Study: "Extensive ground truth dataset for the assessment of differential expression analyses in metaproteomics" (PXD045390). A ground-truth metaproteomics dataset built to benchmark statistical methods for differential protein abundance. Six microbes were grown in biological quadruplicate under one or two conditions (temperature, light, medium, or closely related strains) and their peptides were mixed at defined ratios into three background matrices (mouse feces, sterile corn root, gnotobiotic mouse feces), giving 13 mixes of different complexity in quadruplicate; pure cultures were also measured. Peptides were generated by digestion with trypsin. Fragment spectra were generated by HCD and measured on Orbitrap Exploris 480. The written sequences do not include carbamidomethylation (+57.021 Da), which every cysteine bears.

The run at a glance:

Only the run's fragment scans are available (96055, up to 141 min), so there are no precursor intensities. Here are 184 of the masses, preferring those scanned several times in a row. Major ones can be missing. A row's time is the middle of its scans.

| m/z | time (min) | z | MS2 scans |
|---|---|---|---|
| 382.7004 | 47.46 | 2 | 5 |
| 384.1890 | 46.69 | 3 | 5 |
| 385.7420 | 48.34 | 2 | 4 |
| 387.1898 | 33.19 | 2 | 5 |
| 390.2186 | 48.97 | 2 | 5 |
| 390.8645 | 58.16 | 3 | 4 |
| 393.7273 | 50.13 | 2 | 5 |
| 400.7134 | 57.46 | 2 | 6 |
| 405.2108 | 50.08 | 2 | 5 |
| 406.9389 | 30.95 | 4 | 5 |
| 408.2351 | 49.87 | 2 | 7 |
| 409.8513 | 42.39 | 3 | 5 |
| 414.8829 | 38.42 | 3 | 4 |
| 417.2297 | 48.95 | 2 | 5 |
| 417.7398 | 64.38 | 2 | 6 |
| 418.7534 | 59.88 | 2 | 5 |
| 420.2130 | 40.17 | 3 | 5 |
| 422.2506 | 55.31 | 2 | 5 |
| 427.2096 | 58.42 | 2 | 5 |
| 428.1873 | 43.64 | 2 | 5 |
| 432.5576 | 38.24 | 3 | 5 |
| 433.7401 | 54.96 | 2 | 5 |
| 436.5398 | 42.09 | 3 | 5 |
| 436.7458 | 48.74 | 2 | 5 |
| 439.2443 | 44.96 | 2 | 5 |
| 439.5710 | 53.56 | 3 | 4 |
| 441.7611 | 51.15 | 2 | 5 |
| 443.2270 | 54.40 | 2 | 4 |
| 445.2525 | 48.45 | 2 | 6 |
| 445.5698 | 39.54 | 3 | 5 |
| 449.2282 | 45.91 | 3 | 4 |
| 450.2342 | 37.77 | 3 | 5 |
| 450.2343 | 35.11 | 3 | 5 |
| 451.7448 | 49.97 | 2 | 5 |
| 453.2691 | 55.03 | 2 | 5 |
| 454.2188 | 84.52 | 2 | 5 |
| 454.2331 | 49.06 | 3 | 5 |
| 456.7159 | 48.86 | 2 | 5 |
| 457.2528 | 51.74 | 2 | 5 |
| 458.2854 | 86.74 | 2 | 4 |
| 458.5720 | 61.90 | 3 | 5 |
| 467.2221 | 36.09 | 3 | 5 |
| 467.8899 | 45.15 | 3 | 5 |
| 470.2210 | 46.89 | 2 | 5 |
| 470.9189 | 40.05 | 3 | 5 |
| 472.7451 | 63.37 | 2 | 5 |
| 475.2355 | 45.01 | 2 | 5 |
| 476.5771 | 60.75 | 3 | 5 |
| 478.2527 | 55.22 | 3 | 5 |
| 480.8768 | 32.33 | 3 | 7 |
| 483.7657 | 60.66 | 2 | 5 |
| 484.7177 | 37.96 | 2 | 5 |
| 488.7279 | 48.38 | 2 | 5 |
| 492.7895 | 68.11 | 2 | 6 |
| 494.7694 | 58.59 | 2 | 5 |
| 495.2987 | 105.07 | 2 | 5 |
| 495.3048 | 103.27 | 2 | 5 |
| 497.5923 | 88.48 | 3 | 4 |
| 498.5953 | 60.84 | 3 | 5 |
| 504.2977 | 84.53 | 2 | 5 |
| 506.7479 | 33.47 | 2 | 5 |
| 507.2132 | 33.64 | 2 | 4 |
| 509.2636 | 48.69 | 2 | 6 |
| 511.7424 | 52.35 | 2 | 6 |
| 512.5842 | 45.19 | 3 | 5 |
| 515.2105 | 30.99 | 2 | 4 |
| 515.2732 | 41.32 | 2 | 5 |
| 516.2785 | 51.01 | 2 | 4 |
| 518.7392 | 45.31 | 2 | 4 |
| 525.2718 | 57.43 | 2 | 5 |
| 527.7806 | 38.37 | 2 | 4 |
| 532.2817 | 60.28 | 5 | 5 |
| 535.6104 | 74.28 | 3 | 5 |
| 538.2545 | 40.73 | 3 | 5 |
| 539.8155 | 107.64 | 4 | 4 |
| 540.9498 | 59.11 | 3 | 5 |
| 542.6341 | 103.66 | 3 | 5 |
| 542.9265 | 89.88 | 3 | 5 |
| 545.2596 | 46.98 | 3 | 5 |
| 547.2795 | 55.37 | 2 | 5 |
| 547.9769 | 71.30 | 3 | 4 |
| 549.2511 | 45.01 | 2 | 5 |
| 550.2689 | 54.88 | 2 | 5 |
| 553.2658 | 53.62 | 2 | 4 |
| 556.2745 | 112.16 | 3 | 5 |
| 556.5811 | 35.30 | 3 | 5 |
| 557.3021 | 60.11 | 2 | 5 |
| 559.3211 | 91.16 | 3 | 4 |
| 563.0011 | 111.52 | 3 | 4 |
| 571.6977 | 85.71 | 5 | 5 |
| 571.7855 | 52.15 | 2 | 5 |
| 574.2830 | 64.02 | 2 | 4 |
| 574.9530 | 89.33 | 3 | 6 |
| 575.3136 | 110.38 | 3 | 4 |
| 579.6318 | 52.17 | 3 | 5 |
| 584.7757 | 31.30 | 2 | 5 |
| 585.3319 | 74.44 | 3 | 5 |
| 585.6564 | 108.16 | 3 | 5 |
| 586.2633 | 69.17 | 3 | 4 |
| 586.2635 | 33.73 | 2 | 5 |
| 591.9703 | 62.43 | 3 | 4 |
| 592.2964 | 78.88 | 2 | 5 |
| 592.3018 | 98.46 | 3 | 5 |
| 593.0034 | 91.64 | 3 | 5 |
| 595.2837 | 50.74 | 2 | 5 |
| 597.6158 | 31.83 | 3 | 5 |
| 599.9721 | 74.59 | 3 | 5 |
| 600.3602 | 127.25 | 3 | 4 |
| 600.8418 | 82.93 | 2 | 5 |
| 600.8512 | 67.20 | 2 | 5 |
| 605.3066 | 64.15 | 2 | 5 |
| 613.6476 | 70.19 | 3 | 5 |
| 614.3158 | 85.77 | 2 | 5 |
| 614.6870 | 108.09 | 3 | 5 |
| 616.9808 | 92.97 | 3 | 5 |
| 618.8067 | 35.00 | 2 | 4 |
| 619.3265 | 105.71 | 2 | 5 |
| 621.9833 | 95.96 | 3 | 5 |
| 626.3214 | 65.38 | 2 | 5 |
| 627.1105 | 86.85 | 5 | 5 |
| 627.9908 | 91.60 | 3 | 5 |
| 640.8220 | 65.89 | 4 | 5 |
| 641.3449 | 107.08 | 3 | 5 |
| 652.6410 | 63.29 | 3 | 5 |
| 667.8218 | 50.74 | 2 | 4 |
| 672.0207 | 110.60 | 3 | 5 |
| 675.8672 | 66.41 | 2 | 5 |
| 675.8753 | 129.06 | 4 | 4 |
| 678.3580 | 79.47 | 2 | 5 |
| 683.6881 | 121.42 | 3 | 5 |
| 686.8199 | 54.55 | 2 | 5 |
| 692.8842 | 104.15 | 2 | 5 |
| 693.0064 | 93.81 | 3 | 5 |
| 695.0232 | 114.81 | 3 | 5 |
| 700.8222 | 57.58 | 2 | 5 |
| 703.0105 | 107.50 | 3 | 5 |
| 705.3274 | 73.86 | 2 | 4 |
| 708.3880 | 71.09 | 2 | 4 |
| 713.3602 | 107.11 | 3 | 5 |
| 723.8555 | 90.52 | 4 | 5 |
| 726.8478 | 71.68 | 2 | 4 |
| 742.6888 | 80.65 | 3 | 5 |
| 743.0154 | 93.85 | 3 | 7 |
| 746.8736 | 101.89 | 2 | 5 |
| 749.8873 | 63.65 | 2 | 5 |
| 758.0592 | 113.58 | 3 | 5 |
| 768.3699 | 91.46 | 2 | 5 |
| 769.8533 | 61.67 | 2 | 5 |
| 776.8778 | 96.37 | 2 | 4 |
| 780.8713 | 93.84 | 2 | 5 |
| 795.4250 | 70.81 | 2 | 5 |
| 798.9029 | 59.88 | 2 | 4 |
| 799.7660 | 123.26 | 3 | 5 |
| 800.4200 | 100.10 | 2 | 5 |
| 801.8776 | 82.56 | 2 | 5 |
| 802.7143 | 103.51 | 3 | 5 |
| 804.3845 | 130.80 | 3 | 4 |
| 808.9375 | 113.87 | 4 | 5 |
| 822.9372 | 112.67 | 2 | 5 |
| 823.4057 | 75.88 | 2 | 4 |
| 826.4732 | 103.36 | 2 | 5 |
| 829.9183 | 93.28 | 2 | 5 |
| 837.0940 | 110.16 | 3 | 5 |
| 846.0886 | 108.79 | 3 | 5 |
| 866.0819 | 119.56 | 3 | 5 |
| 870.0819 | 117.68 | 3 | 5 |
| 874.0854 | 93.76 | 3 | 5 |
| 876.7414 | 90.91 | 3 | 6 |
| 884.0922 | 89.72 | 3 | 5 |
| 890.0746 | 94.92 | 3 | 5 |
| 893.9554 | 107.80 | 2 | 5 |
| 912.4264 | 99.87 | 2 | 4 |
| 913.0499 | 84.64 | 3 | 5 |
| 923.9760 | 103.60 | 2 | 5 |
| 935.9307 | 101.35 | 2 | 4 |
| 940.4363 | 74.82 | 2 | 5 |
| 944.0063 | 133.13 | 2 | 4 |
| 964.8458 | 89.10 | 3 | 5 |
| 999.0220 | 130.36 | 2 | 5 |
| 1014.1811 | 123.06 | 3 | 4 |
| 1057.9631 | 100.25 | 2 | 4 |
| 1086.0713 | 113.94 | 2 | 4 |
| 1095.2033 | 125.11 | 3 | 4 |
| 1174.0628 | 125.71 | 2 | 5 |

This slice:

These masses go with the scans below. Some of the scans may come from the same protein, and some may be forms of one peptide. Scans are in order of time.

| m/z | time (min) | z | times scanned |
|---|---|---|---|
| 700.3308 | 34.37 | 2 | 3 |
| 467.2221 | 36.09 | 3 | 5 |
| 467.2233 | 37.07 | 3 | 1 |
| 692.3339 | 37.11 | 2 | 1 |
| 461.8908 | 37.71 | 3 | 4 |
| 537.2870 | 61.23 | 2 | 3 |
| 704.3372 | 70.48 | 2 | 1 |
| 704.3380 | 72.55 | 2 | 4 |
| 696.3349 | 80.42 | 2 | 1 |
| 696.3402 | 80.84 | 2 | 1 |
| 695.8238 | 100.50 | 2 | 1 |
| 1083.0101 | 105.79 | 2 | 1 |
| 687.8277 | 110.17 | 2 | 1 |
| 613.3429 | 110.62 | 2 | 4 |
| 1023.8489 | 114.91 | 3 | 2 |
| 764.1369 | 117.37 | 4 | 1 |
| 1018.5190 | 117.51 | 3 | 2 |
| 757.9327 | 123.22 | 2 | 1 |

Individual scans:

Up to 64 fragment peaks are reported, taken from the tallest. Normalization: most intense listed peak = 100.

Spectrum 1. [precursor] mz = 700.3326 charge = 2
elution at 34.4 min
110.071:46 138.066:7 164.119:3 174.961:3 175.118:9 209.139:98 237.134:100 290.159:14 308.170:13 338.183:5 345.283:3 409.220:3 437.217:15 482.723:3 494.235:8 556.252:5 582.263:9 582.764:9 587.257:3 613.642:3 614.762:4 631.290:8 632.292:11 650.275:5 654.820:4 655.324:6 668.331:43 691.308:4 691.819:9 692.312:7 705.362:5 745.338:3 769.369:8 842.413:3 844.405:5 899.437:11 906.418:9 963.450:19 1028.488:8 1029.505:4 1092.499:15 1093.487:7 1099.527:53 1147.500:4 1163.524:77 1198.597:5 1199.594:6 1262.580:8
Peak identities: 237.13 -> b2, 209.14 -> a2, 1163.52 -> y10, 1099.53 -> y10-CH4SO, 110.07 -> immonium H, 668.33 -> precursor-CH4SO(2+), 963.45 -> y8, 1092.50 -> y9, 437.22 -> b4, 290.16 -> b3-H2O, 308.17 -> b3, 582.76 -> y10(2+) isotope, 906.42 -> y7, 691.82 -> precursor-NH3(2+), 582.26 -> y10(2+), 175.12 -> y1, 1028.49 -> y9-CH4SO, 631.29 -> b6, 1262.58 -> y11, 494.24 -> b5, 769.37 -> y6, 1199.59 -> y11-CH4SO isotope, 655.32 -> y5, 1198.60 -> y11-CH4SO, 844.41 -> b8, 556.25 -> y4, 338.18 -> y2, 705.36 -> y6-CH4SO, 745.34 -> b7, 409.22 -> a4
Putative IDs: {"HVAEGHNVAM[+15.9949]YR": "99%"}

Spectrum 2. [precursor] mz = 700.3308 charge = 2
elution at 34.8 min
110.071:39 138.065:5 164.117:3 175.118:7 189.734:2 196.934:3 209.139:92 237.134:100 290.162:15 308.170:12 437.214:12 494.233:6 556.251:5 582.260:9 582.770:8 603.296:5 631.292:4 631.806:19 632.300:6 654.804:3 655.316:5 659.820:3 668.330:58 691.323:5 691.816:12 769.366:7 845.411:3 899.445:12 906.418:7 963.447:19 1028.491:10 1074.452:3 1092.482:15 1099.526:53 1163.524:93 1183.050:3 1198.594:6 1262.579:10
The same precursor as scan 1 and at about the same time. Shared peaks include scan 1's y5, y6, y7, y8, y9, y10, y10(2+) and y11.
Peak identities: 237.13 -> b2, 1163.52 -> y10, 209.14 -> a2, 668.33 -> precursor-CH4SO(2+), 1099.53 -> y10-CH4SO, 110.07 -> immonium H, 631.81 -> y11(2+), 963.45 -> y8, 1092.48 -> y9, 290.16 -> b3-H2O, 899.45 -> y8-CH4SO, 691.82 -> precursor-NH3(2+), 308.17 -> b3, 437.21 -> b4, 1028.49 -> y9-CH4SO, 1262.58 -> y11, 582.26 -> y10(2+), 769.37 -> y6, 175.12 -> y1, 906.42 -> y7, 1198.59 -> y11-CH4SO, 494.23 -> b5, 556.25 -> y4, 655.32 -> y5, 691.32 -> precursor-H2O(2+), 603.30 -> a6, 631.29 -> b6, 1074.45 -> y9-H2O
Putative IDs: {"HVAEGHNVAM[+15.9949]YR": "99%"}

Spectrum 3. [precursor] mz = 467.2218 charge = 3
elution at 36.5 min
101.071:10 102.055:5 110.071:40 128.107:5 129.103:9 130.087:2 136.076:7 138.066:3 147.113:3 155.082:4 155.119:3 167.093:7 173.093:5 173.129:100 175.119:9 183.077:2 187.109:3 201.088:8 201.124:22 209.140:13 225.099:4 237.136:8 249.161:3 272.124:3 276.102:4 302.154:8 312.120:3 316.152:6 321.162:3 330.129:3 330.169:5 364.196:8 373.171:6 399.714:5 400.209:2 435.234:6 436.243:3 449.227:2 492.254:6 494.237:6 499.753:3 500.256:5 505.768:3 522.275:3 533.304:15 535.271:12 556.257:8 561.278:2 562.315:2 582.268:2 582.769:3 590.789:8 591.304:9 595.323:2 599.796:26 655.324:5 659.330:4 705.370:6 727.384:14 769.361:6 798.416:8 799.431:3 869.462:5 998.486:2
The same neutral mass as scan 2, in a different charge state, but 2 min later. Shared peaks include scan 2's b2, b5, y1, y4, y5, y6 and y10(2+).
Peak identities: 110.07 -> immonium H, 209.14 -> a2, 175.12 -> y1, 237.14 -> b2, 556.26 -> y4, 136.08 -> immonium Y, 373.17 -> b7(2+), 492.25 -> y4-CH4SO, 316.15 -> b6(2+), 494.24 -> b5, 705.37 -> y6-CH4SO, 769.36 -> y6, 102.06 -> immonium E, 655.32 -> y5, 582.77 -> y10(2+) isotope, 582.27 -> y10(2+), 449.23 -> b9-H2O(2+), 998.49 -> b10-CH4SO
Putative IDs: {"HVAEGHNVAM[+15.9949]YR": "99%"}

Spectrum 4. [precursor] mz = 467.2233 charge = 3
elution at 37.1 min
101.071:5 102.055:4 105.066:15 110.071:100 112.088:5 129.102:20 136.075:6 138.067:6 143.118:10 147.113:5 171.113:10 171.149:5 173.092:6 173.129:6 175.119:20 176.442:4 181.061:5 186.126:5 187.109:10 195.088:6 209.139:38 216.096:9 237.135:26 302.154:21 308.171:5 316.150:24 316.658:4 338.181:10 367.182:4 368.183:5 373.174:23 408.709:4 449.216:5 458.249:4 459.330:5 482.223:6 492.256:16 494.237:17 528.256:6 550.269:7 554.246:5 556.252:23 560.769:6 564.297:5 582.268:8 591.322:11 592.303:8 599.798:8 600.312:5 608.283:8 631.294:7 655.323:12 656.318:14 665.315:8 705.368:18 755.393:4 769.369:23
The same neutral mass as scan 2, at another charge, but 2 min later. Shared peaks include that scan's b3, b5, b6, y1, y4, y5, y6 and y10(2+).
Peak identities: 110.07 -> immonium H, 209.14 -> a2, 237.14 -> b2, 316.15 -> b6(2+), 373.17 -> b7(2+), 769.37 -> y6, 556.25 -> y4, 175.12 -> y1, 705.37 -> y6-CH4SO, 494.24 -> b5, 492.26 -> y4-CH4SO, 655.32 -> y5, 591.32 -> y5-CH4SO, 338.18 -> y2, 171.11 -> internal VA, 143.12 -> internal VA-CO, 582.27 -> y10(2+), 631.29 -> b6, 550.27 -> y10-CH4SO(2+), 136.08 -> immonium Y, 195.09 -> internal GH, 482.22 -> y8(2+), 449.22 -> b9-H2O(2+), 308.17 -> b3, 112.09 -> immonium R-NH3, 102.06 -> immonium E
Putative IDs: {"HVAEGHNVAM[+15.9949]YR": "99%"}

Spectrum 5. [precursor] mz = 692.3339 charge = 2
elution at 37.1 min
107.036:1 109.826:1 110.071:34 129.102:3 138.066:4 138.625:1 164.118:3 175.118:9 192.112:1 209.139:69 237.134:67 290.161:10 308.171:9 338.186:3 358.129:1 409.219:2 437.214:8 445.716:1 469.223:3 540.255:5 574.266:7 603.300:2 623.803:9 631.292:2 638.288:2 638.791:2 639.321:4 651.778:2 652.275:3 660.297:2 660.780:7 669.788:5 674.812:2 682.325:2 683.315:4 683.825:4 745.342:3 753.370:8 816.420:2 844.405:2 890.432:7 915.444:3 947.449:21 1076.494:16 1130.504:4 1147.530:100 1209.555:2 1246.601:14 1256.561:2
Compared with scan 3, this peptide measures about 15.99 Da lighter. The peaks in common include scan 3's b2 and y1. Shifted by that mass, divided by the ion's charge: scan 3's y4 to 540.26, y5 to 639.32, y6 to 753.37, y10(2+) to 574.27.
Peak identities: 1147.53 -> y10, 209.14 -> a2, 237.13 -> b2, 110.07 -> immonium H, 947.45 -> y8, 1076.49 -> y9, 1246.60 -> y11, 290.16 -> b3-H2O, 175.12 -> y1, 308.17 -> b3, 623.80 -> y11(2+), 753.37 -> y6, 437.21 -> b4, 574.27 -> y10(2+), 890.43 -> y7, 540.26 -> y4, 683.83 -> precursor-NH3(2+), 639.32 -> y5, 1130.50 -> y10-NH3, 338.19 -> y2, 469.22 -> y3, 915.44 -> b9, 745.34 -> b7, 1209.56 -> b11, 631.29 -> b6, 603.30 -> a6, 409.22 -> a4, 844.41 -> b8, 445.72 -> y7(2+)
Putative IDs: {"HVAEGHNVAMYR": "99%"}

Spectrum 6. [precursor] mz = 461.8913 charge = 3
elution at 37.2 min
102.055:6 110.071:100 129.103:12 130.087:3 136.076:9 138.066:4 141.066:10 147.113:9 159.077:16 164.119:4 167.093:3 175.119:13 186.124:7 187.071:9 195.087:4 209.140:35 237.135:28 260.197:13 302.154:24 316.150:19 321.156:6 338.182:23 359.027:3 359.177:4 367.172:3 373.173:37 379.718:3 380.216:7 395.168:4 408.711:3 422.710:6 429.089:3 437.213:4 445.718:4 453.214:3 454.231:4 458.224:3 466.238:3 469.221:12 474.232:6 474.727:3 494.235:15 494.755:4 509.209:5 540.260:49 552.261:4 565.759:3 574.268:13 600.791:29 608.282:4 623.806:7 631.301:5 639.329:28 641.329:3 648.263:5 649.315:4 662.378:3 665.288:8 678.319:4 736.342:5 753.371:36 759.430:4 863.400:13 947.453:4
The same neutral mass as scan 5, in a different charge state and at about the same time. Recurring here: scan 5's y3, y4, y5, y6, y7(2+), y8, y10(2+) and y11(2+).
Peak identities: 110.07 -> immonium H, 540.26 -> y4, 373.17 -> b7(2+), 753.37 -> y6, 209.14 -> a2, 237.14 -> b2, 639.33 -> y5, 302.15 -> internal VAM, 338.18 -> y2, 316.15 -> b6(2+), 159.08 -> internal EG-CO, 494.24 -> b5, 175.12 -> y1, 574.27 -> y10(2+), 469.22 -> y3, 136.08 -> immonium Y, 187.07 -> internal EG, 623.81 -> y11(2+), 474.23 -> y8(2+), 102.06 -> immonium E, 321.16 -> y2-NH3, 422.71 -> b8(2+), 631.30 -> b6, 736.34 -> y6-NH3, 445.72 -> y7(2+), 195.09 -> internal GH, 947.45 -> y8, 437.21 -> b4, 395.17 -> internal AEGH, 167.09 -> internal GH-CO, 466.24 -> a5, 565.76 -> y10-NH3(2+), 458.22 -> b9(2+)
Putative IDs: {"HVAEGHNVAMYR": "99%"}

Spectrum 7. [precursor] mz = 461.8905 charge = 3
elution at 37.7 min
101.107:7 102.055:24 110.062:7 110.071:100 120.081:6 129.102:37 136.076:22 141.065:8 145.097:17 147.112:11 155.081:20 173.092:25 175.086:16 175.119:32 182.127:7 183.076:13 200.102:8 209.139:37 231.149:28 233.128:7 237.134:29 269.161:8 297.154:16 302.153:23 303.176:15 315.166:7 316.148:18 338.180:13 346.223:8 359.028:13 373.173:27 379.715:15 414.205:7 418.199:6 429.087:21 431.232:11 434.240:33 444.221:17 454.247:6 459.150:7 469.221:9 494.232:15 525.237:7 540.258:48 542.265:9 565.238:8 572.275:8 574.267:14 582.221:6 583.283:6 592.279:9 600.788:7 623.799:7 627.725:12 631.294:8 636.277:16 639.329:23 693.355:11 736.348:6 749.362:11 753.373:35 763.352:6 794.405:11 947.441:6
Same precursor as scan 6 and at about the same time. The peaks in common include that scan's y2, y3, y4, y5, y6, y8, y10(2+) and y11(2+).
Peak identities: 110.07 -> immonium H, 540.26 -> y4, 209.14 -> a2, 753.37 -> y6, 175.12 -> y1, 237.13 -> b2, 373.17 -> b7(2+), 102.06 -> immonium E, 639.33 -> y5, 302.15 -> internal VAM, 136.08 -> immonium Y, 316.15 -> b6(2+), 494.23 -> b5, 574.27 -> y10(2+), 338.18 -> y2, 469.22 -> y3, 631.29 -> b6, 623.80 -> y11(2+), 947.44 -> y8, 736.35 -> y6-NH3
Putative IDs: {"HVAEGHNVAMYR": "99%"}

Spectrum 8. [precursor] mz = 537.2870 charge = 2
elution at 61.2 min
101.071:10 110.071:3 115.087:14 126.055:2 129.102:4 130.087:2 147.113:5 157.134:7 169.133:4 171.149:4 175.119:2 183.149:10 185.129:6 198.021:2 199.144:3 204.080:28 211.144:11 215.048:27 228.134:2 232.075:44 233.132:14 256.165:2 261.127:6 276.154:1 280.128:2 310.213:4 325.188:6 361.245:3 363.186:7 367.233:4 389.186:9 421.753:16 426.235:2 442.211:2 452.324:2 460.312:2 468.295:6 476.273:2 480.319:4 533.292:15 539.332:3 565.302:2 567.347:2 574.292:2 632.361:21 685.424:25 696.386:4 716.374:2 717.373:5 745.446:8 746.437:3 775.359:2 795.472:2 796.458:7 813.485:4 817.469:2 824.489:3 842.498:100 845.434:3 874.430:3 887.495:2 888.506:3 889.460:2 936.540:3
Peak identities: 842.50 -> y8, 232.08 -> b2, 204.08 -> a2, 632.36 -> y6, 421.75 -> y8(2+), 533.29 -> y5, 211.14 -> internal PL, 183.15 -> internal PL-CO, 745.45 -> y7, 363.19 -> y3, 147.11 -> y1, 480.32 -> internal PLVGI, 367.23 -> internal PLVG, 310.21 -> internal PLV, 129.10 -> y1-H2O, 824.49 -> y8-H2O, 567.35 -> internal PLVGIS, 476.27 -> y4, 130.09 -> y1-NH3, 442.21 -> b4, 276.15 -> y2
Putative IDs: {"ACPLVGISEK": "99%"}

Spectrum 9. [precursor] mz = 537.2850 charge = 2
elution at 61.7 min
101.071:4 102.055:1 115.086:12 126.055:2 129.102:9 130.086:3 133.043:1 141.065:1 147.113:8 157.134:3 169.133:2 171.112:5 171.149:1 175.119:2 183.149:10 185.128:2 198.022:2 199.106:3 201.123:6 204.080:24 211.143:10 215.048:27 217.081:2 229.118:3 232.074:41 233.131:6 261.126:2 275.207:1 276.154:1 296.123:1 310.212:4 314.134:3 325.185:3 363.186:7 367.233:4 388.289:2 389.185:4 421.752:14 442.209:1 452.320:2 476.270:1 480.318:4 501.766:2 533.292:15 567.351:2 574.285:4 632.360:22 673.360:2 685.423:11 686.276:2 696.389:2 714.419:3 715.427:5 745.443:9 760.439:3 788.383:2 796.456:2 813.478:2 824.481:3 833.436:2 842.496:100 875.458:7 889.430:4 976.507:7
Same precursor as scan 8 and at about the same time. Shared peaks include that scan's y2, y3, y4, y5, y6, y7, y8 and y8(2+).
Peak identities: 842.50 -> y8, 232.07 -> b2, 204.08 -> a2, 632.36 -> y6, 533.29 -> y5, 421.75 -> y8(2+), 183.15 -> internal PL-CO, 211.14 -> internal PL, 745.44 -> y7, 129.10 -> y1-H2O, 147.11 -> y1, 363.19 -> y3, 201.12 -> internal IS, 171.11 -> internal GI, 367.23 -> internal PLVG, 480.32 -> internal PLVGI, 310.21 -> internal PLV, 824.48 -> y8-H2O, 130.09 -> y1-NH3, 567.35 -> internal PLVGIS, 501.77 -> y9(2+), 217.08 -> internal SE, 276.15 -> y2, 133.04 -> immonium C(cam), 102.06 -> immonium E, 442.21 -> b4, 476.27 -> y4
Putative IDs: {"ACPLVGISEK": "99%"}

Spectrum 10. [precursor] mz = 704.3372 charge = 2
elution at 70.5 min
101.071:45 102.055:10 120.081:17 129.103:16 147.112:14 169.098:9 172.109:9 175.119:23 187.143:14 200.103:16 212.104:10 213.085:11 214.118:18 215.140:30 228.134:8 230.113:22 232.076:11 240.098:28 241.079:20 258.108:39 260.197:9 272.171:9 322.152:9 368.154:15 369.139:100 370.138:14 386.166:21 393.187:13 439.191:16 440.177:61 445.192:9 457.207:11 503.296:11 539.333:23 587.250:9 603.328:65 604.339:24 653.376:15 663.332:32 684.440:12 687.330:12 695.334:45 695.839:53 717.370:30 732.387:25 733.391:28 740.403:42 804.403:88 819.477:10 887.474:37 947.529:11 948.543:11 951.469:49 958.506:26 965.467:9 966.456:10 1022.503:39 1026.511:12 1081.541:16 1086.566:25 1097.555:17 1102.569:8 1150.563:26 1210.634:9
Peak identities: 369.14 -> b3-NH3, 804.40 -> y7, 603.33 -> y5, 440.18 -> b4-NH3, 695.84 -> precursor-H2O(2+) isotope, 951.47 -> y8, 695.33 -> precursor-H2O(2+), 101.07 -> a1, 740.40 -> y7-CH4SO, 258.11 -> b2, 1022.50 -> y9, 887.47 -> y8-CH4SO, 717.37 -> y6, 240.10 -> b2-H2O, 958.51 -> y9-CH4SO, 1150.56 -> y10, 1086.57 -> y10-CH4SO, 175.12 -> y1, 539.33 -> y5-CH4SO, 230.11 -> a2, 386.17 -> b3, 241.08 -> b2-NH3, 120.08 -> immonium F, 439.19 -> b4-H2O, 200.10 -> internal QA, 368.15 -> b3-H2O, 653.38 -> y6-CH4SO, 393.19 -> y3, 457.21 -> b4, 102.06 -> immonium E, 212.10 -> internal NP, 587.25 -> b5-NH3, 172.11 -> internal QA-CO, 322.15 -> y2
Putative IDs: {"QEQAFSNPLAM[+15.9949]R": "99%"}

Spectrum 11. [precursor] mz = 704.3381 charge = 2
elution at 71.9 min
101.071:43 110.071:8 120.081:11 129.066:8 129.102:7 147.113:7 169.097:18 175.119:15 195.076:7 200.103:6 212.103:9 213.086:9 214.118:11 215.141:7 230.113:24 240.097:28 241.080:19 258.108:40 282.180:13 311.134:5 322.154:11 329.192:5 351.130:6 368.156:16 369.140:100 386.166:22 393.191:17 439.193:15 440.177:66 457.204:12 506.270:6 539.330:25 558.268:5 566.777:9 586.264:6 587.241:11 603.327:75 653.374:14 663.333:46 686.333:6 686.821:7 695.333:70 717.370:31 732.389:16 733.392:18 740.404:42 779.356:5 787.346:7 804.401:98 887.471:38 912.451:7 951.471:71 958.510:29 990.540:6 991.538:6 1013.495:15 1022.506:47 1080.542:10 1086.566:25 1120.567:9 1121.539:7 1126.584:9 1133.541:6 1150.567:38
The same precursor as scan 10. The peaks in common include scan 10's y2, y3, y5, y6, y7, y8, y9 and y10.
Peak identities: 369.14 -> b3-NH3, 804.40 -> y7, 603.33 -> y5, 951.47 -> y8, 695.33 -> precursor-H2O(2+), 440.18 -> b4-NH3, 1022.51 -> y9, 101.07 -> a1, 740.40 -> y7-CH4SO, 258.11 -> b2, 1150.57 -> y10, 887.47 -> y8-CH4SO, 717.37 -> y6, 958.51 -> y9-CH4SO, 240.10 -> b2-H2O, 539.33 -> y5-CH4SO, 1086.57 -> y10-CH4SO, 230.11 -> a2, 386.17 -> b3, 241.08 -> b2-NH3, 393.19 -> y3, 368.16 -> b3-H2O, 439.19 -> b4-H2O, 175.12 -> y1, 653.37 -> y6-CH4SO, 282.18 -> internal PLA, 457.20 -> b4, 120.08 -> immonium F, 322.15 -> y2, 587.24 -> b5-NH3, 212.10 -> internal NP, 566.78 -> y10-H2O(2+), 1133.54 -> y10-NH3, 200.10 -> internal QA, 586.26 -> b5-H2O, 506.27 -> y4, 329.19 -> y3-CH4SO
Putative IDs: {"QEQAFSNPLAM[+15.9949]R": "99%"}

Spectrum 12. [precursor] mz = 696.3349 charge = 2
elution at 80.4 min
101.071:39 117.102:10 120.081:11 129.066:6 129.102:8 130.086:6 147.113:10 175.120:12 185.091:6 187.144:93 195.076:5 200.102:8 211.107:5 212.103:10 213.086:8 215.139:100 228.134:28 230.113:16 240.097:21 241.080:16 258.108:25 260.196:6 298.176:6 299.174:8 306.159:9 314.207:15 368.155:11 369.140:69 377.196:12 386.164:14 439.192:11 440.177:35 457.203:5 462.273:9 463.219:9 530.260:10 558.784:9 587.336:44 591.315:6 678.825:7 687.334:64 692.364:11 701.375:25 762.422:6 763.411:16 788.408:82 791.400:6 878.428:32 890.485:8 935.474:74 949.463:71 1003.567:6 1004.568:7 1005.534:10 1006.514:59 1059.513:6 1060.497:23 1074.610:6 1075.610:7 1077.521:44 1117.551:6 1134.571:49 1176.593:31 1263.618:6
Compared with scan 10, the neutral mass is about 16.00 Da lighter. Recurring here: that scan's b2, b3, b4 and y1. Moved by the same mass: that scan's y5 to 587.34, y6 to 701.38, y7 to 788.41, y8 to 935.47, y9 to 1006.51.
Peak identities: 788.41 -> y7, 935.47 -> y8, 369.14 -> b3-NH3, 687.33 -> precursor-H2O(2+), 1006.51 -> y9, 1134.57 -> y10, 587.34 -> y5, 101.07 -> a1, 440.18 -> b4-NH3, 258.11 -> b2, 701.38 -> y6, 240.10 -> b2-H2O, 230.11 -> a2, 241.08 -> b2-NH3, 386.16 -> b3, 175.12 -> y1, 377.20 -> y3, 368.16 -> b3-H2O, 120.08 -> immonium F, 439.19 -> b4-H2O, 212.10 -> internal NP, 306.16 -> y2, 558.78 -> y10-H2O(2+), 200.10 -> internal QA, 1117.55 -> y10-NH3, 1263.62 -> y11, 457.20 -> b4
Putative IDs: {"QEQAFSNPLAMR": "90%"}
Likely also present: TLVQADATEAMLK/2 at m/z 695.87, with 147.11 -> y1, 215.14 -> b2, 260.20 -> y2, 314.21 -> b3, 462.27 -> y4, 591.32 -> y5, 692.36 -> y6, 878.43 -> y8, 949.46 -> y9, 1077.52 -> y10, 1176.59 -> y11

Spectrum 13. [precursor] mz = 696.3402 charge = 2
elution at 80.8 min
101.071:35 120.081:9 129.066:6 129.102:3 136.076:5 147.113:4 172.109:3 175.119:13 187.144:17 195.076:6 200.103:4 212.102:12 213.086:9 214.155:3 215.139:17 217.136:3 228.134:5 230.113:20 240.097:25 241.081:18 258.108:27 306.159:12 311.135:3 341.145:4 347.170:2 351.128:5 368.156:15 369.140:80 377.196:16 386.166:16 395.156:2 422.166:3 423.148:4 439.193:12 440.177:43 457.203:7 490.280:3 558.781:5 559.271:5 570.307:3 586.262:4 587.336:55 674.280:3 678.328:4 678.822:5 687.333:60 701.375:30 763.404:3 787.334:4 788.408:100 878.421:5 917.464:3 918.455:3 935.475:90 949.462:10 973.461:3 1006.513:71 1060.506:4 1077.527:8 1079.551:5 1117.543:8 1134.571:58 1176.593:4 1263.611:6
Same precursor as scan 12 and at about the same time. Recurring here: that scan's y3, y5, y6, y7, y8, y9, y10 and y11.
Peak identities: 788.41 -> y7, 935.48 -> y8, 369.14 -> b3-NH3, 1006.51 -> y9, 687.33 -> precursor-H2O(2+), 1134.57 -> y10, 587.34 -> y5, 440.18 -> b4-NH3, 101.07 -> a1, 701.38 -> y6, 258.11 -> b2, 240.10 -> b2-H2O, 230.11 -> a2, 241.08 -> b2-NH3, 386.17 -> b3, 377.20 -> y3, 368.16 -> b3-H2O, 175.12 -> y1, 306.16 -> y2, 212.10 -> internal NP, 439.19 -> b4-H2O, 120.08 -> immonium F, 1117.54 -> y10-NH3, 457.20 -> b4, 1263.61 -> y11, 558.78 -> y10-H2O(2+), 559.27 -> y10-NH3(2+), 200.10 -> internal QA, 586.26 -> b5-H2O, 787.33 -> b7-H2O, 570.31 -> y5-NH3, 490.28 -> y4, 918.46 -> y8-NH3, 917.46 -> y8-H2O, 674.28 -> b6-NH3, 172.11 -> internal QA-CO, 347.17 -> internal QAF
Putative IDs: {"QEQAFSNPLAMR": "99%"}
Likely also present: TLVQADATEAMLK/2 at m/z 695.87, with 147.11 -> y1, 215.14 -> b2, 763.40 -> y7, 878.42 -> y8, 949.46 -> y9, 1077.53 -> y10, 1176.59 -> y11

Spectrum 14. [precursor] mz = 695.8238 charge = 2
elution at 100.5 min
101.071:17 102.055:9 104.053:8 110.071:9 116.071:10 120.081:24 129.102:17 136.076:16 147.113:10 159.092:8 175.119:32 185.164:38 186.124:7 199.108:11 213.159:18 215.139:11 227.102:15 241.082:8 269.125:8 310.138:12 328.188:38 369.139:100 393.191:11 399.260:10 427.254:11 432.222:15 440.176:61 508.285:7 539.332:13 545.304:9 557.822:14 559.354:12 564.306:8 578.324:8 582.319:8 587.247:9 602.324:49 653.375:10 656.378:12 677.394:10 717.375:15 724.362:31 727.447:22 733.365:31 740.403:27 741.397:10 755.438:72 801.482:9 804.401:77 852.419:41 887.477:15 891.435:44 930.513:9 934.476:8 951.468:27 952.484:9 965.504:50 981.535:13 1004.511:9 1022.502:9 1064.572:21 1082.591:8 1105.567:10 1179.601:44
Against scan 10, this peptide measures about 17.03 Da lighter. Recurring here: that scan's y1, y3, y6, y7, y8 and y9. Moved by the same mass: scan 10's b2 to 241.08, b3 to 369.14, b4 to 440.18.
Peak identities: 369.14 -> b3, 804.40 -> y7, 440.18 -> b4, 175.12 -> y1, 951.47 -> y8, 740.40 -> y7-CH4SO, 120.08 -> immonium F, 101.07 -> immonium Q, 887.48 -> y8-CH4SO, 717.38 -> y6, 539.33 -> y5-CH4SO, 393.19 -> y3, 653.38 -> y6-CH4SO, 587.25 -> b5, 1022.50 -> y9, 102.06 -> immonium E, 241.08 -> b2, 104.05 -> immonium M
Putative IDs: {"[-17.0265]-QEQAFSNPLAM[+15.9949]R": "99%"}
Likely also present: LRSELGVPETLSAMGIAADR/3 at m/z 696.04, with 432.22 -> y4, 545.30 -> y5, 602.32 -> y6, 733.37 -> y7, 755.44 -> b7, 891.44 -> y9, 981.54 -> b9, 1004.51 -> y10, 1105.57 -> y11

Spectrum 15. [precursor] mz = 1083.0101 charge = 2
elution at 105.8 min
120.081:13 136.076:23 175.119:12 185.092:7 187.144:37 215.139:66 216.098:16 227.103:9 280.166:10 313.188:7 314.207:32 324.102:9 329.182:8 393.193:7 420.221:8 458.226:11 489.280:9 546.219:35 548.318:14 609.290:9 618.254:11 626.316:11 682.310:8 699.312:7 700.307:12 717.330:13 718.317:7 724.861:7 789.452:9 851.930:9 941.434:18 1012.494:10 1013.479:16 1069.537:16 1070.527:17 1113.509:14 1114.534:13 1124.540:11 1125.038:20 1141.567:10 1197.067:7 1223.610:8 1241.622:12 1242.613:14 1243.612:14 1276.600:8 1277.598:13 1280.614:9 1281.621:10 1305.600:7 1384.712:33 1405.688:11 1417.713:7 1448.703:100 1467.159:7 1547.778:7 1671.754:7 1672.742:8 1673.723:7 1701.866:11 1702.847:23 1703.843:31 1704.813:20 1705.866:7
Peak identities: 1448.70 -> y14, 1384.71 -> y14-CH4SO, 216.10 -> b2, 717.33 -> b6, 120.08 -> immonium F, 175.12 -> y1, 700.31 -> b6-NH3, 458.23 -> b4, 618.25 -> b5, 1281.62 -> y12 isotope, 1280.61 -> y12, 329.18 -> b3, 1223.61 -> y11, 1547.78 -> y15, 393.19 -> y3, 699.31 -> b6-H2O, 724.86 -> y14(2+)
Putative IDs: {"TNIECVPAGPFSGPM[+15.9949]VVSMR": "85%"}

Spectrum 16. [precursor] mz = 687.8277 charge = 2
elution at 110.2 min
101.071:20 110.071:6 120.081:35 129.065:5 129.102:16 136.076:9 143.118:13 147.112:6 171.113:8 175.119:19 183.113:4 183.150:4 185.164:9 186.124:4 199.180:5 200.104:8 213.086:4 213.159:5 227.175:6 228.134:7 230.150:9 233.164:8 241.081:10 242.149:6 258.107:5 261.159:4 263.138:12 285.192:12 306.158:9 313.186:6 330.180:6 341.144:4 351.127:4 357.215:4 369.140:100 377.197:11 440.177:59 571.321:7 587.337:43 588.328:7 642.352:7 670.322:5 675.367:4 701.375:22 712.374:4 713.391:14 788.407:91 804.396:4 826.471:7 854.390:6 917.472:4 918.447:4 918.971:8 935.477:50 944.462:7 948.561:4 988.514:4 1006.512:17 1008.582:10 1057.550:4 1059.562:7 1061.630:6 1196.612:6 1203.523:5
Compared with scan 14, this peptide measures about 15.99 Da lighter. Recurring here: scan 14's b2, b3, b4 and y1. Shifted by that mass: scan 14's y3 to 377.20, y6 to 701.38, y7 to 788.41, y8 to 935.48, y9 to 1006.51.
Peak identities: 369.14 -> b3, 788.41 -> y7, 440.18 -> b4, 935.48 -> y8, 587.34 -> y5, 120.08 -> immonium F, 701.38 -> y6, 101.07 -> immonium Q, 175.12 -> y1, 1006.51 -> y9, 377.20 -> y3, 241.08 -> b2, 306.16 -> y2, 200.10 -> internal QA, 258.11 -> internal EQ, 918.45 -> y8-NH3, 341.14 -> a3, 213.09 -> a2, 351.13 -> b3-H2O, 917.47 -> y8-H2O
Putative IDs: {"[-17.0265]-QEQAFSNPLAMR": "99%"}

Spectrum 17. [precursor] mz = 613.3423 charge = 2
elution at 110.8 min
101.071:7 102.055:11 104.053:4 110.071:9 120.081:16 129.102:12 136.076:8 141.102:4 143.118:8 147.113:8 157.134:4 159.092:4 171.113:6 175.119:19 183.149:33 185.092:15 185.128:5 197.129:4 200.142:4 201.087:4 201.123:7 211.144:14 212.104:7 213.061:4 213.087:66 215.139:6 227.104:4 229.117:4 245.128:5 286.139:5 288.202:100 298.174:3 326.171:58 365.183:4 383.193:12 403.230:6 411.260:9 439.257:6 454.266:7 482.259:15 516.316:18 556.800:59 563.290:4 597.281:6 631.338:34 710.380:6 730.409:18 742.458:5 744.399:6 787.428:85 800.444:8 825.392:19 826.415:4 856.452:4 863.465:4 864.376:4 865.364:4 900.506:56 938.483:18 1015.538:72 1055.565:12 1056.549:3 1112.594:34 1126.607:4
Peak identities: 288.20 -> y2, 787.43 -> y7, 1015.54 -> y9, 213.09 -> internal PD, 556.80 -> y10(2+), 326.17 -> b3, 900.51 -> y8, 631.34 -> y5, 1112.59 -> y10, 183.15 -> a2, 175.12 -> y1, 938.48 -> b9, 730.41 -> y6, 516.32 -> y4, 185.09 -> internal PD-CO, 482.26 -> internal PDLGV, 211.14 -> b2, 383.19 -> internal PDLG, 411.26 -> a4, 143.12 -> internal LG-CO, 201.12 -> internal DL-CO, 439.26 -> b4, 171.11 -> internal LG, 403.23 -> y3, 286.14 -> internal DLG, 229.12 -> internal DL, 298.17 -> a3
Putative IDs: {"IPDLGVDLDIR": "99%"}

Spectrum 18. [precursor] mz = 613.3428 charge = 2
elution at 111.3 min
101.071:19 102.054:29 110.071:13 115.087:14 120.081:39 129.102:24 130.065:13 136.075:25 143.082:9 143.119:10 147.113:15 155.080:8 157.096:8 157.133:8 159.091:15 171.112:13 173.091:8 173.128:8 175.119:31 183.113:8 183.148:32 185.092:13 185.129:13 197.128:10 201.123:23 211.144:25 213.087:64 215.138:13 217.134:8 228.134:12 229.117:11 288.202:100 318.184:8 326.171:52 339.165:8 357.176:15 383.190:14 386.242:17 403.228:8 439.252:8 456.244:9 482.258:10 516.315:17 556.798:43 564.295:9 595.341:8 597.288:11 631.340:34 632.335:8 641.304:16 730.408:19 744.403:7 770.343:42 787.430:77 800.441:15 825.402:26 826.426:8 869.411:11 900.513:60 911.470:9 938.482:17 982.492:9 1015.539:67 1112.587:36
The same precursor as scan 17 and at about the same time. Shared peaks include scan 17's y4, y5, y6, y7, y8, y9, y10 and y10(2+).
Peak identities: 288.20 -> y2, 787.43 -> y7, 1015.54 -> y9, 213.09 -> internal PD, 900.51 -> y8, 326.17 -> b3, 556.80 -> y10(2+), 1112.59 -> y10, 631.34 -> y5, 183.15 -> a2, 175.12 -> y1, 211.14 -> b2, 129.10 -> internal GV-CO, 201.12 -> internal DL-CO, 730.41 -> y6, 938.48 -> b9, 516.32 -> y4, 383.19 -> internal PDLG, 185.09 -> internal PD-CO, 171.11 -> internal LG, 229.12 -> internal DL, 597.29 -> internal PDLGVD, 482.26 -> internal PDLGV, 143.12 -> internal LG-CO, 157.10 -> internal GV, 403.23 -> y3, 595.34 -> b6, 439.25 -> b4
Putative IDs: {"IPDLGVDLDIR": "99%"}

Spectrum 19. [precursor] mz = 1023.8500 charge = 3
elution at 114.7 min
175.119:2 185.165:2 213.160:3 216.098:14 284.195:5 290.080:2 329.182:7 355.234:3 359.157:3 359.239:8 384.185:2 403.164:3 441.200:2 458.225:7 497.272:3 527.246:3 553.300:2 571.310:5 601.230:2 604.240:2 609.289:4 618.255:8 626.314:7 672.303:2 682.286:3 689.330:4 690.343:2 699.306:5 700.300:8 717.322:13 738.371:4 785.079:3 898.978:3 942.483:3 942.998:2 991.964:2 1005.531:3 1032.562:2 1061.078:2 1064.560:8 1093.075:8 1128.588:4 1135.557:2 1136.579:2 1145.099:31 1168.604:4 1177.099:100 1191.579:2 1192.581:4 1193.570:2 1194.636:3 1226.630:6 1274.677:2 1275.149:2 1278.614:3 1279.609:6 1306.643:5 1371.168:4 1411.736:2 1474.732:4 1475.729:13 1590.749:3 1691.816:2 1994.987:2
Peak identities: 1177.10 -> y23(2+), 216.10 -> b2, 1475.73 -> y28-H2O(2+), 717.32 -> b6, 618.26 -> b5, 700.30 -> b6-NH3, 1064.56 -> y20(2+), 359.24 -> y3, 1093.08 -> y21(2+), 329.18 -> b3, 458.23 -> b4, 1226.63 -> y24(2+), 1306.64 -> y25(2+), 699.31 -> b6-H2O, 1128.59 -> y22(2+), 689.33 -> a6, 1371.17 -> y26(2+), 1168.60 -> y23-NH3(2+), 403.16 -> internal IEC, 898.98 -> y17(2+), 942.48 -> y18(2+), 1194.64 -> y24-CH4SO(2+), 601.23 -> b5-NH3, 441.20 -> b4-NH3, 1032.56 -> y20-CH4SO(2+), 290.08 -> internal EC, 175.12 -> y1
Putative IDs: {"TNIECVPAGPFSGPMVVSM[+15.9949]RPLAPADAIR": "45%", "TNIECVPAGPFSGPM[+15.9949]VVSMRPLAPADAIR": "40%"}
Localization is not certain.

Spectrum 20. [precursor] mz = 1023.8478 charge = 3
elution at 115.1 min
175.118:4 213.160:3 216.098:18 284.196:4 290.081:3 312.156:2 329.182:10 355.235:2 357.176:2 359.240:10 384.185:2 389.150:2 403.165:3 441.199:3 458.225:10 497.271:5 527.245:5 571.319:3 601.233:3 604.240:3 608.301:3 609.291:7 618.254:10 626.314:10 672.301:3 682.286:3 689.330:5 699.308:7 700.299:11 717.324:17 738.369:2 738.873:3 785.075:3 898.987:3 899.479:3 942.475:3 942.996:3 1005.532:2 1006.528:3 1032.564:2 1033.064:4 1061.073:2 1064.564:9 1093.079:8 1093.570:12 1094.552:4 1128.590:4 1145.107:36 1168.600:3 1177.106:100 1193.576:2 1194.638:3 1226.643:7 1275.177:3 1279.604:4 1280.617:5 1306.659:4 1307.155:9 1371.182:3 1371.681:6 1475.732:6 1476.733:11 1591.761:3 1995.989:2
Peak identities: 1177.11 -> y23(2+), 1145.11 -> y23-CH4SO(2+), 216.10 -> b2, 717.32 -> b6, 700.30 -> b6-NH3, 359.24 -> y3, 618.25 -> b5, 329.18 -> b3, 458.23 -> b4, 1064.56 -> y20(2+), 1307.16 -> y25(2+) isotope, 699.31 -> b6-H2O, 1371.68 -> y26(2+) isotope, 1475.73 -> y28-H2O(2+), 689.33 -> a6, 1128.59 -> y22(2+), 1306.66 -> y25(2+), 175.12 -> y1, 1168.60 -> y23-NH3(2+), 601.23 -> b5-NH3, 403.17 -> internal IEC, 290.08 -> internal EC, 441.20 -> b4-NH3, 898.99 -> y17(2+), 1371.18 -> y26(2+), 389.15 -> internal ECV, 312.16 -> b3-NH3, 357.18 -> internal NIE
Putative IDs: {"TNIECVPAGPFSGPMVVSM[+15.9949]RPLAPADAIR": "45%", "TNIECVPAGPFSGPM[+15.9949]VVSMRPLAPADAIR": "45%"}
Localization is not certain.

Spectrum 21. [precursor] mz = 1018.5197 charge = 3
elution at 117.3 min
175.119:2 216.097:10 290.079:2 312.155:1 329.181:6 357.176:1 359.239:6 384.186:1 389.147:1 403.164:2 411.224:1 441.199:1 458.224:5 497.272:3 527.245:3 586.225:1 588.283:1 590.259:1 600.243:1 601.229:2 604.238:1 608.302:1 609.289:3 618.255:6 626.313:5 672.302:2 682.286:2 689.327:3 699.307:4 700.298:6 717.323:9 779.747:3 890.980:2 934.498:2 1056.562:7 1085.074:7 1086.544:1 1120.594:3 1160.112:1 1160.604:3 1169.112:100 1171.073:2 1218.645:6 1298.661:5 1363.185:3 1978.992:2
Against scan 15, this peptide measures about 888.53 Da heavier. Recurring here: scan 15's b2, b3, b4, b5, b6 and y1. Shifted by that mass, divided by the ion's charge: that scan's y14(2+) to 1169.11 (y23(2+) here).
Peak identities: 1169.11 -> y23(2+), 216.10 -> b2, 717.32 -> b6, 1085.07 -> y21(2+), 1056.56 -> y20(2+), 1218.65 -> y24(2+), 359.24 -> y3, 618.26 -> b5, 700.30 -> b6-NH3, 329.18 -> b3, 1298.66 -> y25(2+), 458.22 -> b4, 699.31 -> b6-H2O, 1120.59 -> y22(2+), 1160.60 -> y23-NH3(2+), 1363.19 -> y26(2+), 689.33 -> a6, 890.98 -> y17(2+), 403.16 -> internal IEC, 601.23 -> b5-NH3, 1171.07 -> b22(2+), 175.12 -> y1, 290.08 -> internal EC, 934.50 -> y18(2+), 441.20 -> b4-NH3, 1160.11 -> y23-H2O(2+), 600.24 -> b5-H2O, 389.15 -> internal ECV, 590.26 -> a5, 312.16 -> b3-NH3, 357.18 -> internal NIE
Putative IDs: {"TNIECVPAGPFSGPMVVSMRPLAPADAIR": "90%"}

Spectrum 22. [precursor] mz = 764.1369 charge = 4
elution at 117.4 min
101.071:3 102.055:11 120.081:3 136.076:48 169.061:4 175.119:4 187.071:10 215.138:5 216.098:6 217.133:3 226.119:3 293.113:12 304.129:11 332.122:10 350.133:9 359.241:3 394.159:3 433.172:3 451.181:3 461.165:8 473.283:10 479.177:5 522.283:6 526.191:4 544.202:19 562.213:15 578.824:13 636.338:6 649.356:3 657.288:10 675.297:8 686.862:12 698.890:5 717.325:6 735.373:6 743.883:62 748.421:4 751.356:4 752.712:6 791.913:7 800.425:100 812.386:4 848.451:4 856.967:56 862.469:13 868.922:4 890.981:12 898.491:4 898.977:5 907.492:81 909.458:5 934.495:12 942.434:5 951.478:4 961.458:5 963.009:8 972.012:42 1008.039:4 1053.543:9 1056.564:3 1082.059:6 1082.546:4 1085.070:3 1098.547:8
Same neutral mass as scan 21, in a different charge state and at about the same time. Shared peaks include that scan's b2, b6, y1, y3, y17(2+), y18(2+), y20(2+) and y21(2+).
Peak identities: 862.47 -> y16(2+), 890.98 -> y17(2+), 934.50 -> y18(2+), 102.06 -> immonium E, 216.10 -> b2, 717.33 -> b6, 698.89 -> y13(2+), 942.43 -> b9, 748.42 -> y14(2+), 1008.04 -> y19(2+), 175.12 -> y1, 120.08 -> immonium F, 1056.56 -> y20(2+), 1085.07 -> y21(2+), 359.24 -> y3, 649.36 -> y12(2+)
Putative IDs: {"TNIECVPAGPFSGPMVVSMRPLAPADAIR": "90%"}

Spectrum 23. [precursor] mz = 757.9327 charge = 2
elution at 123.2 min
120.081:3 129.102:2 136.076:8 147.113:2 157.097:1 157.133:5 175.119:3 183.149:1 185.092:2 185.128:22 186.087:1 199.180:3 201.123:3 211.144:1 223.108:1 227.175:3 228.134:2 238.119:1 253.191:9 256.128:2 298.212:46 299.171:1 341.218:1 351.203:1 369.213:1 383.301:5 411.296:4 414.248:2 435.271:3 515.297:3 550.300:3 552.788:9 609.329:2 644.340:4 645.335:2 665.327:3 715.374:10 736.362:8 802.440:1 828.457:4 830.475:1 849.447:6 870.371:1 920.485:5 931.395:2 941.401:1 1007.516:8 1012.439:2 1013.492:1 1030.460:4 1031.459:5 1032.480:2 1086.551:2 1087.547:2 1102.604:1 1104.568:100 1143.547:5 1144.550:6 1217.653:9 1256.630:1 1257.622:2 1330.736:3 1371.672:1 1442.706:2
Peak identities: 1104.57 -> y10, 298.21 -> b3, 185.13 -> b2, 552.79 -> y10(2+), 1217.65 -> y11, 1007.52 -> y9, 736.36 -> y6, 849.45 -> y7, 157.13 -> a2, 920.49 -> y8, 383.30 -> a4, 411.30 -> b4, 199.18 -> internal IL-CO, 550.30 -> y4, 227.18 -> internal IL, 435.27 -> y3, 175.12 -> y1, 665.33 -> y5, 120.08 -> immonium F, 1330.74 -> y12, 609.33 -> y11(2+), 256.13 -> internal PSA, 1087.55 -> y10-NH3, 185.09 -> internal PS, 1086.55 -> y10-H2O, 183.15 -> internal LP-CO, 369.21 -> internal LPSA, 211.14 -> internal LP, 157.10 -> internal PS-CO, 238.12 -> internal PSA-H2O
Putative IDs: {"LAILPSALADDFLR": "99%"}

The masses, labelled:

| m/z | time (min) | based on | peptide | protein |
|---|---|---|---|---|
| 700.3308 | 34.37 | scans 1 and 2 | HVAEGHNVAM[+15.9949]YR | RL2444 |
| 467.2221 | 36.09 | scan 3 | HVAEGHNVAM[+15.9949]YR | RL2444 |
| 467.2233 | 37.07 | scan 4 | HVAEGHNVAM[+15.9949]YR | RL2444 |
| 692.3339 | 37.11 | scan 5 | HVAEGHNVAMYR | RL2444 |
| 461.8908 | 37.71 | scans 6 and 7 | HVAEGHNVAMYR | RL2444 |
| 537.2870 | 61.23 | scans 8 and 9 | ACPLVGISEK | RL2444 |
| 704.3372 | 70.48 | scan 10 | QEQAFSNPLAM[+15.9949]R | RL2444 |
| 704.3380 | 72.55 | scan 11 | QEQAFSNPLAM[+15.9949]R | RL2444 |
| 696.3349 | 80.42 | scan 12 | QEQAFSNPLAMR | RL2444 |
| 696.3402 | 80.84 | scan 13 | QEQAFSNPLAMR | RL2444 |
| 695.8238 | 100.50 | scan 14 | [-17.0265]-QEQAFSNPLAM[+15.9949]R | RL2444 |
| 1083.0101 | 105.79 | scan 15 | TNIECVPAGPFSGPM[+15.9949]VVSMR | RL2444 |
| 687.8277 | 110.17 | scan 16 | [-17.0265]-QEQAFSNPLAMR | RL2444 |
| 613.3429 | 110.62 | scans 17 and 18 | IPDLGVDLDIR | RL2444 |
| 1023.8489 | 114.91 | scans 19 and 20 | TNIECVPAGPFSGPMVVSM[+15.9949]RPLAPADAIR (site uncertain) | RL2444 |
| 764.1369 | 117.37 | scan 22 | TNIECVPAGPFSGPMVVSMRPLAPADAIR | RL2444 |
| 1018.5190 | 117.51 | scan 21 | TNIECVPAGPFSGPMVVSMRPLAPADAIR | RL2444 |
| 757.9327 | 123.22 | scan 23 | LAILPSALADDFLR | RL2444 |

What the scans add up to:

- Scans 1, 2, 3, 4, 5, 6, 7, 8, 9, 10, 11, 12, 13, 14, 15, 16, 17, 18, 19, 20, 21, 22 and 23: 7 peptides of Putative hydro-lyase RL2444 (RL2444, Q1MGI5, Rhizobium johnstonii). These scans cover residues 8-19, 43-56, 64-73, 78-88 and 141-181 of its 269 residues.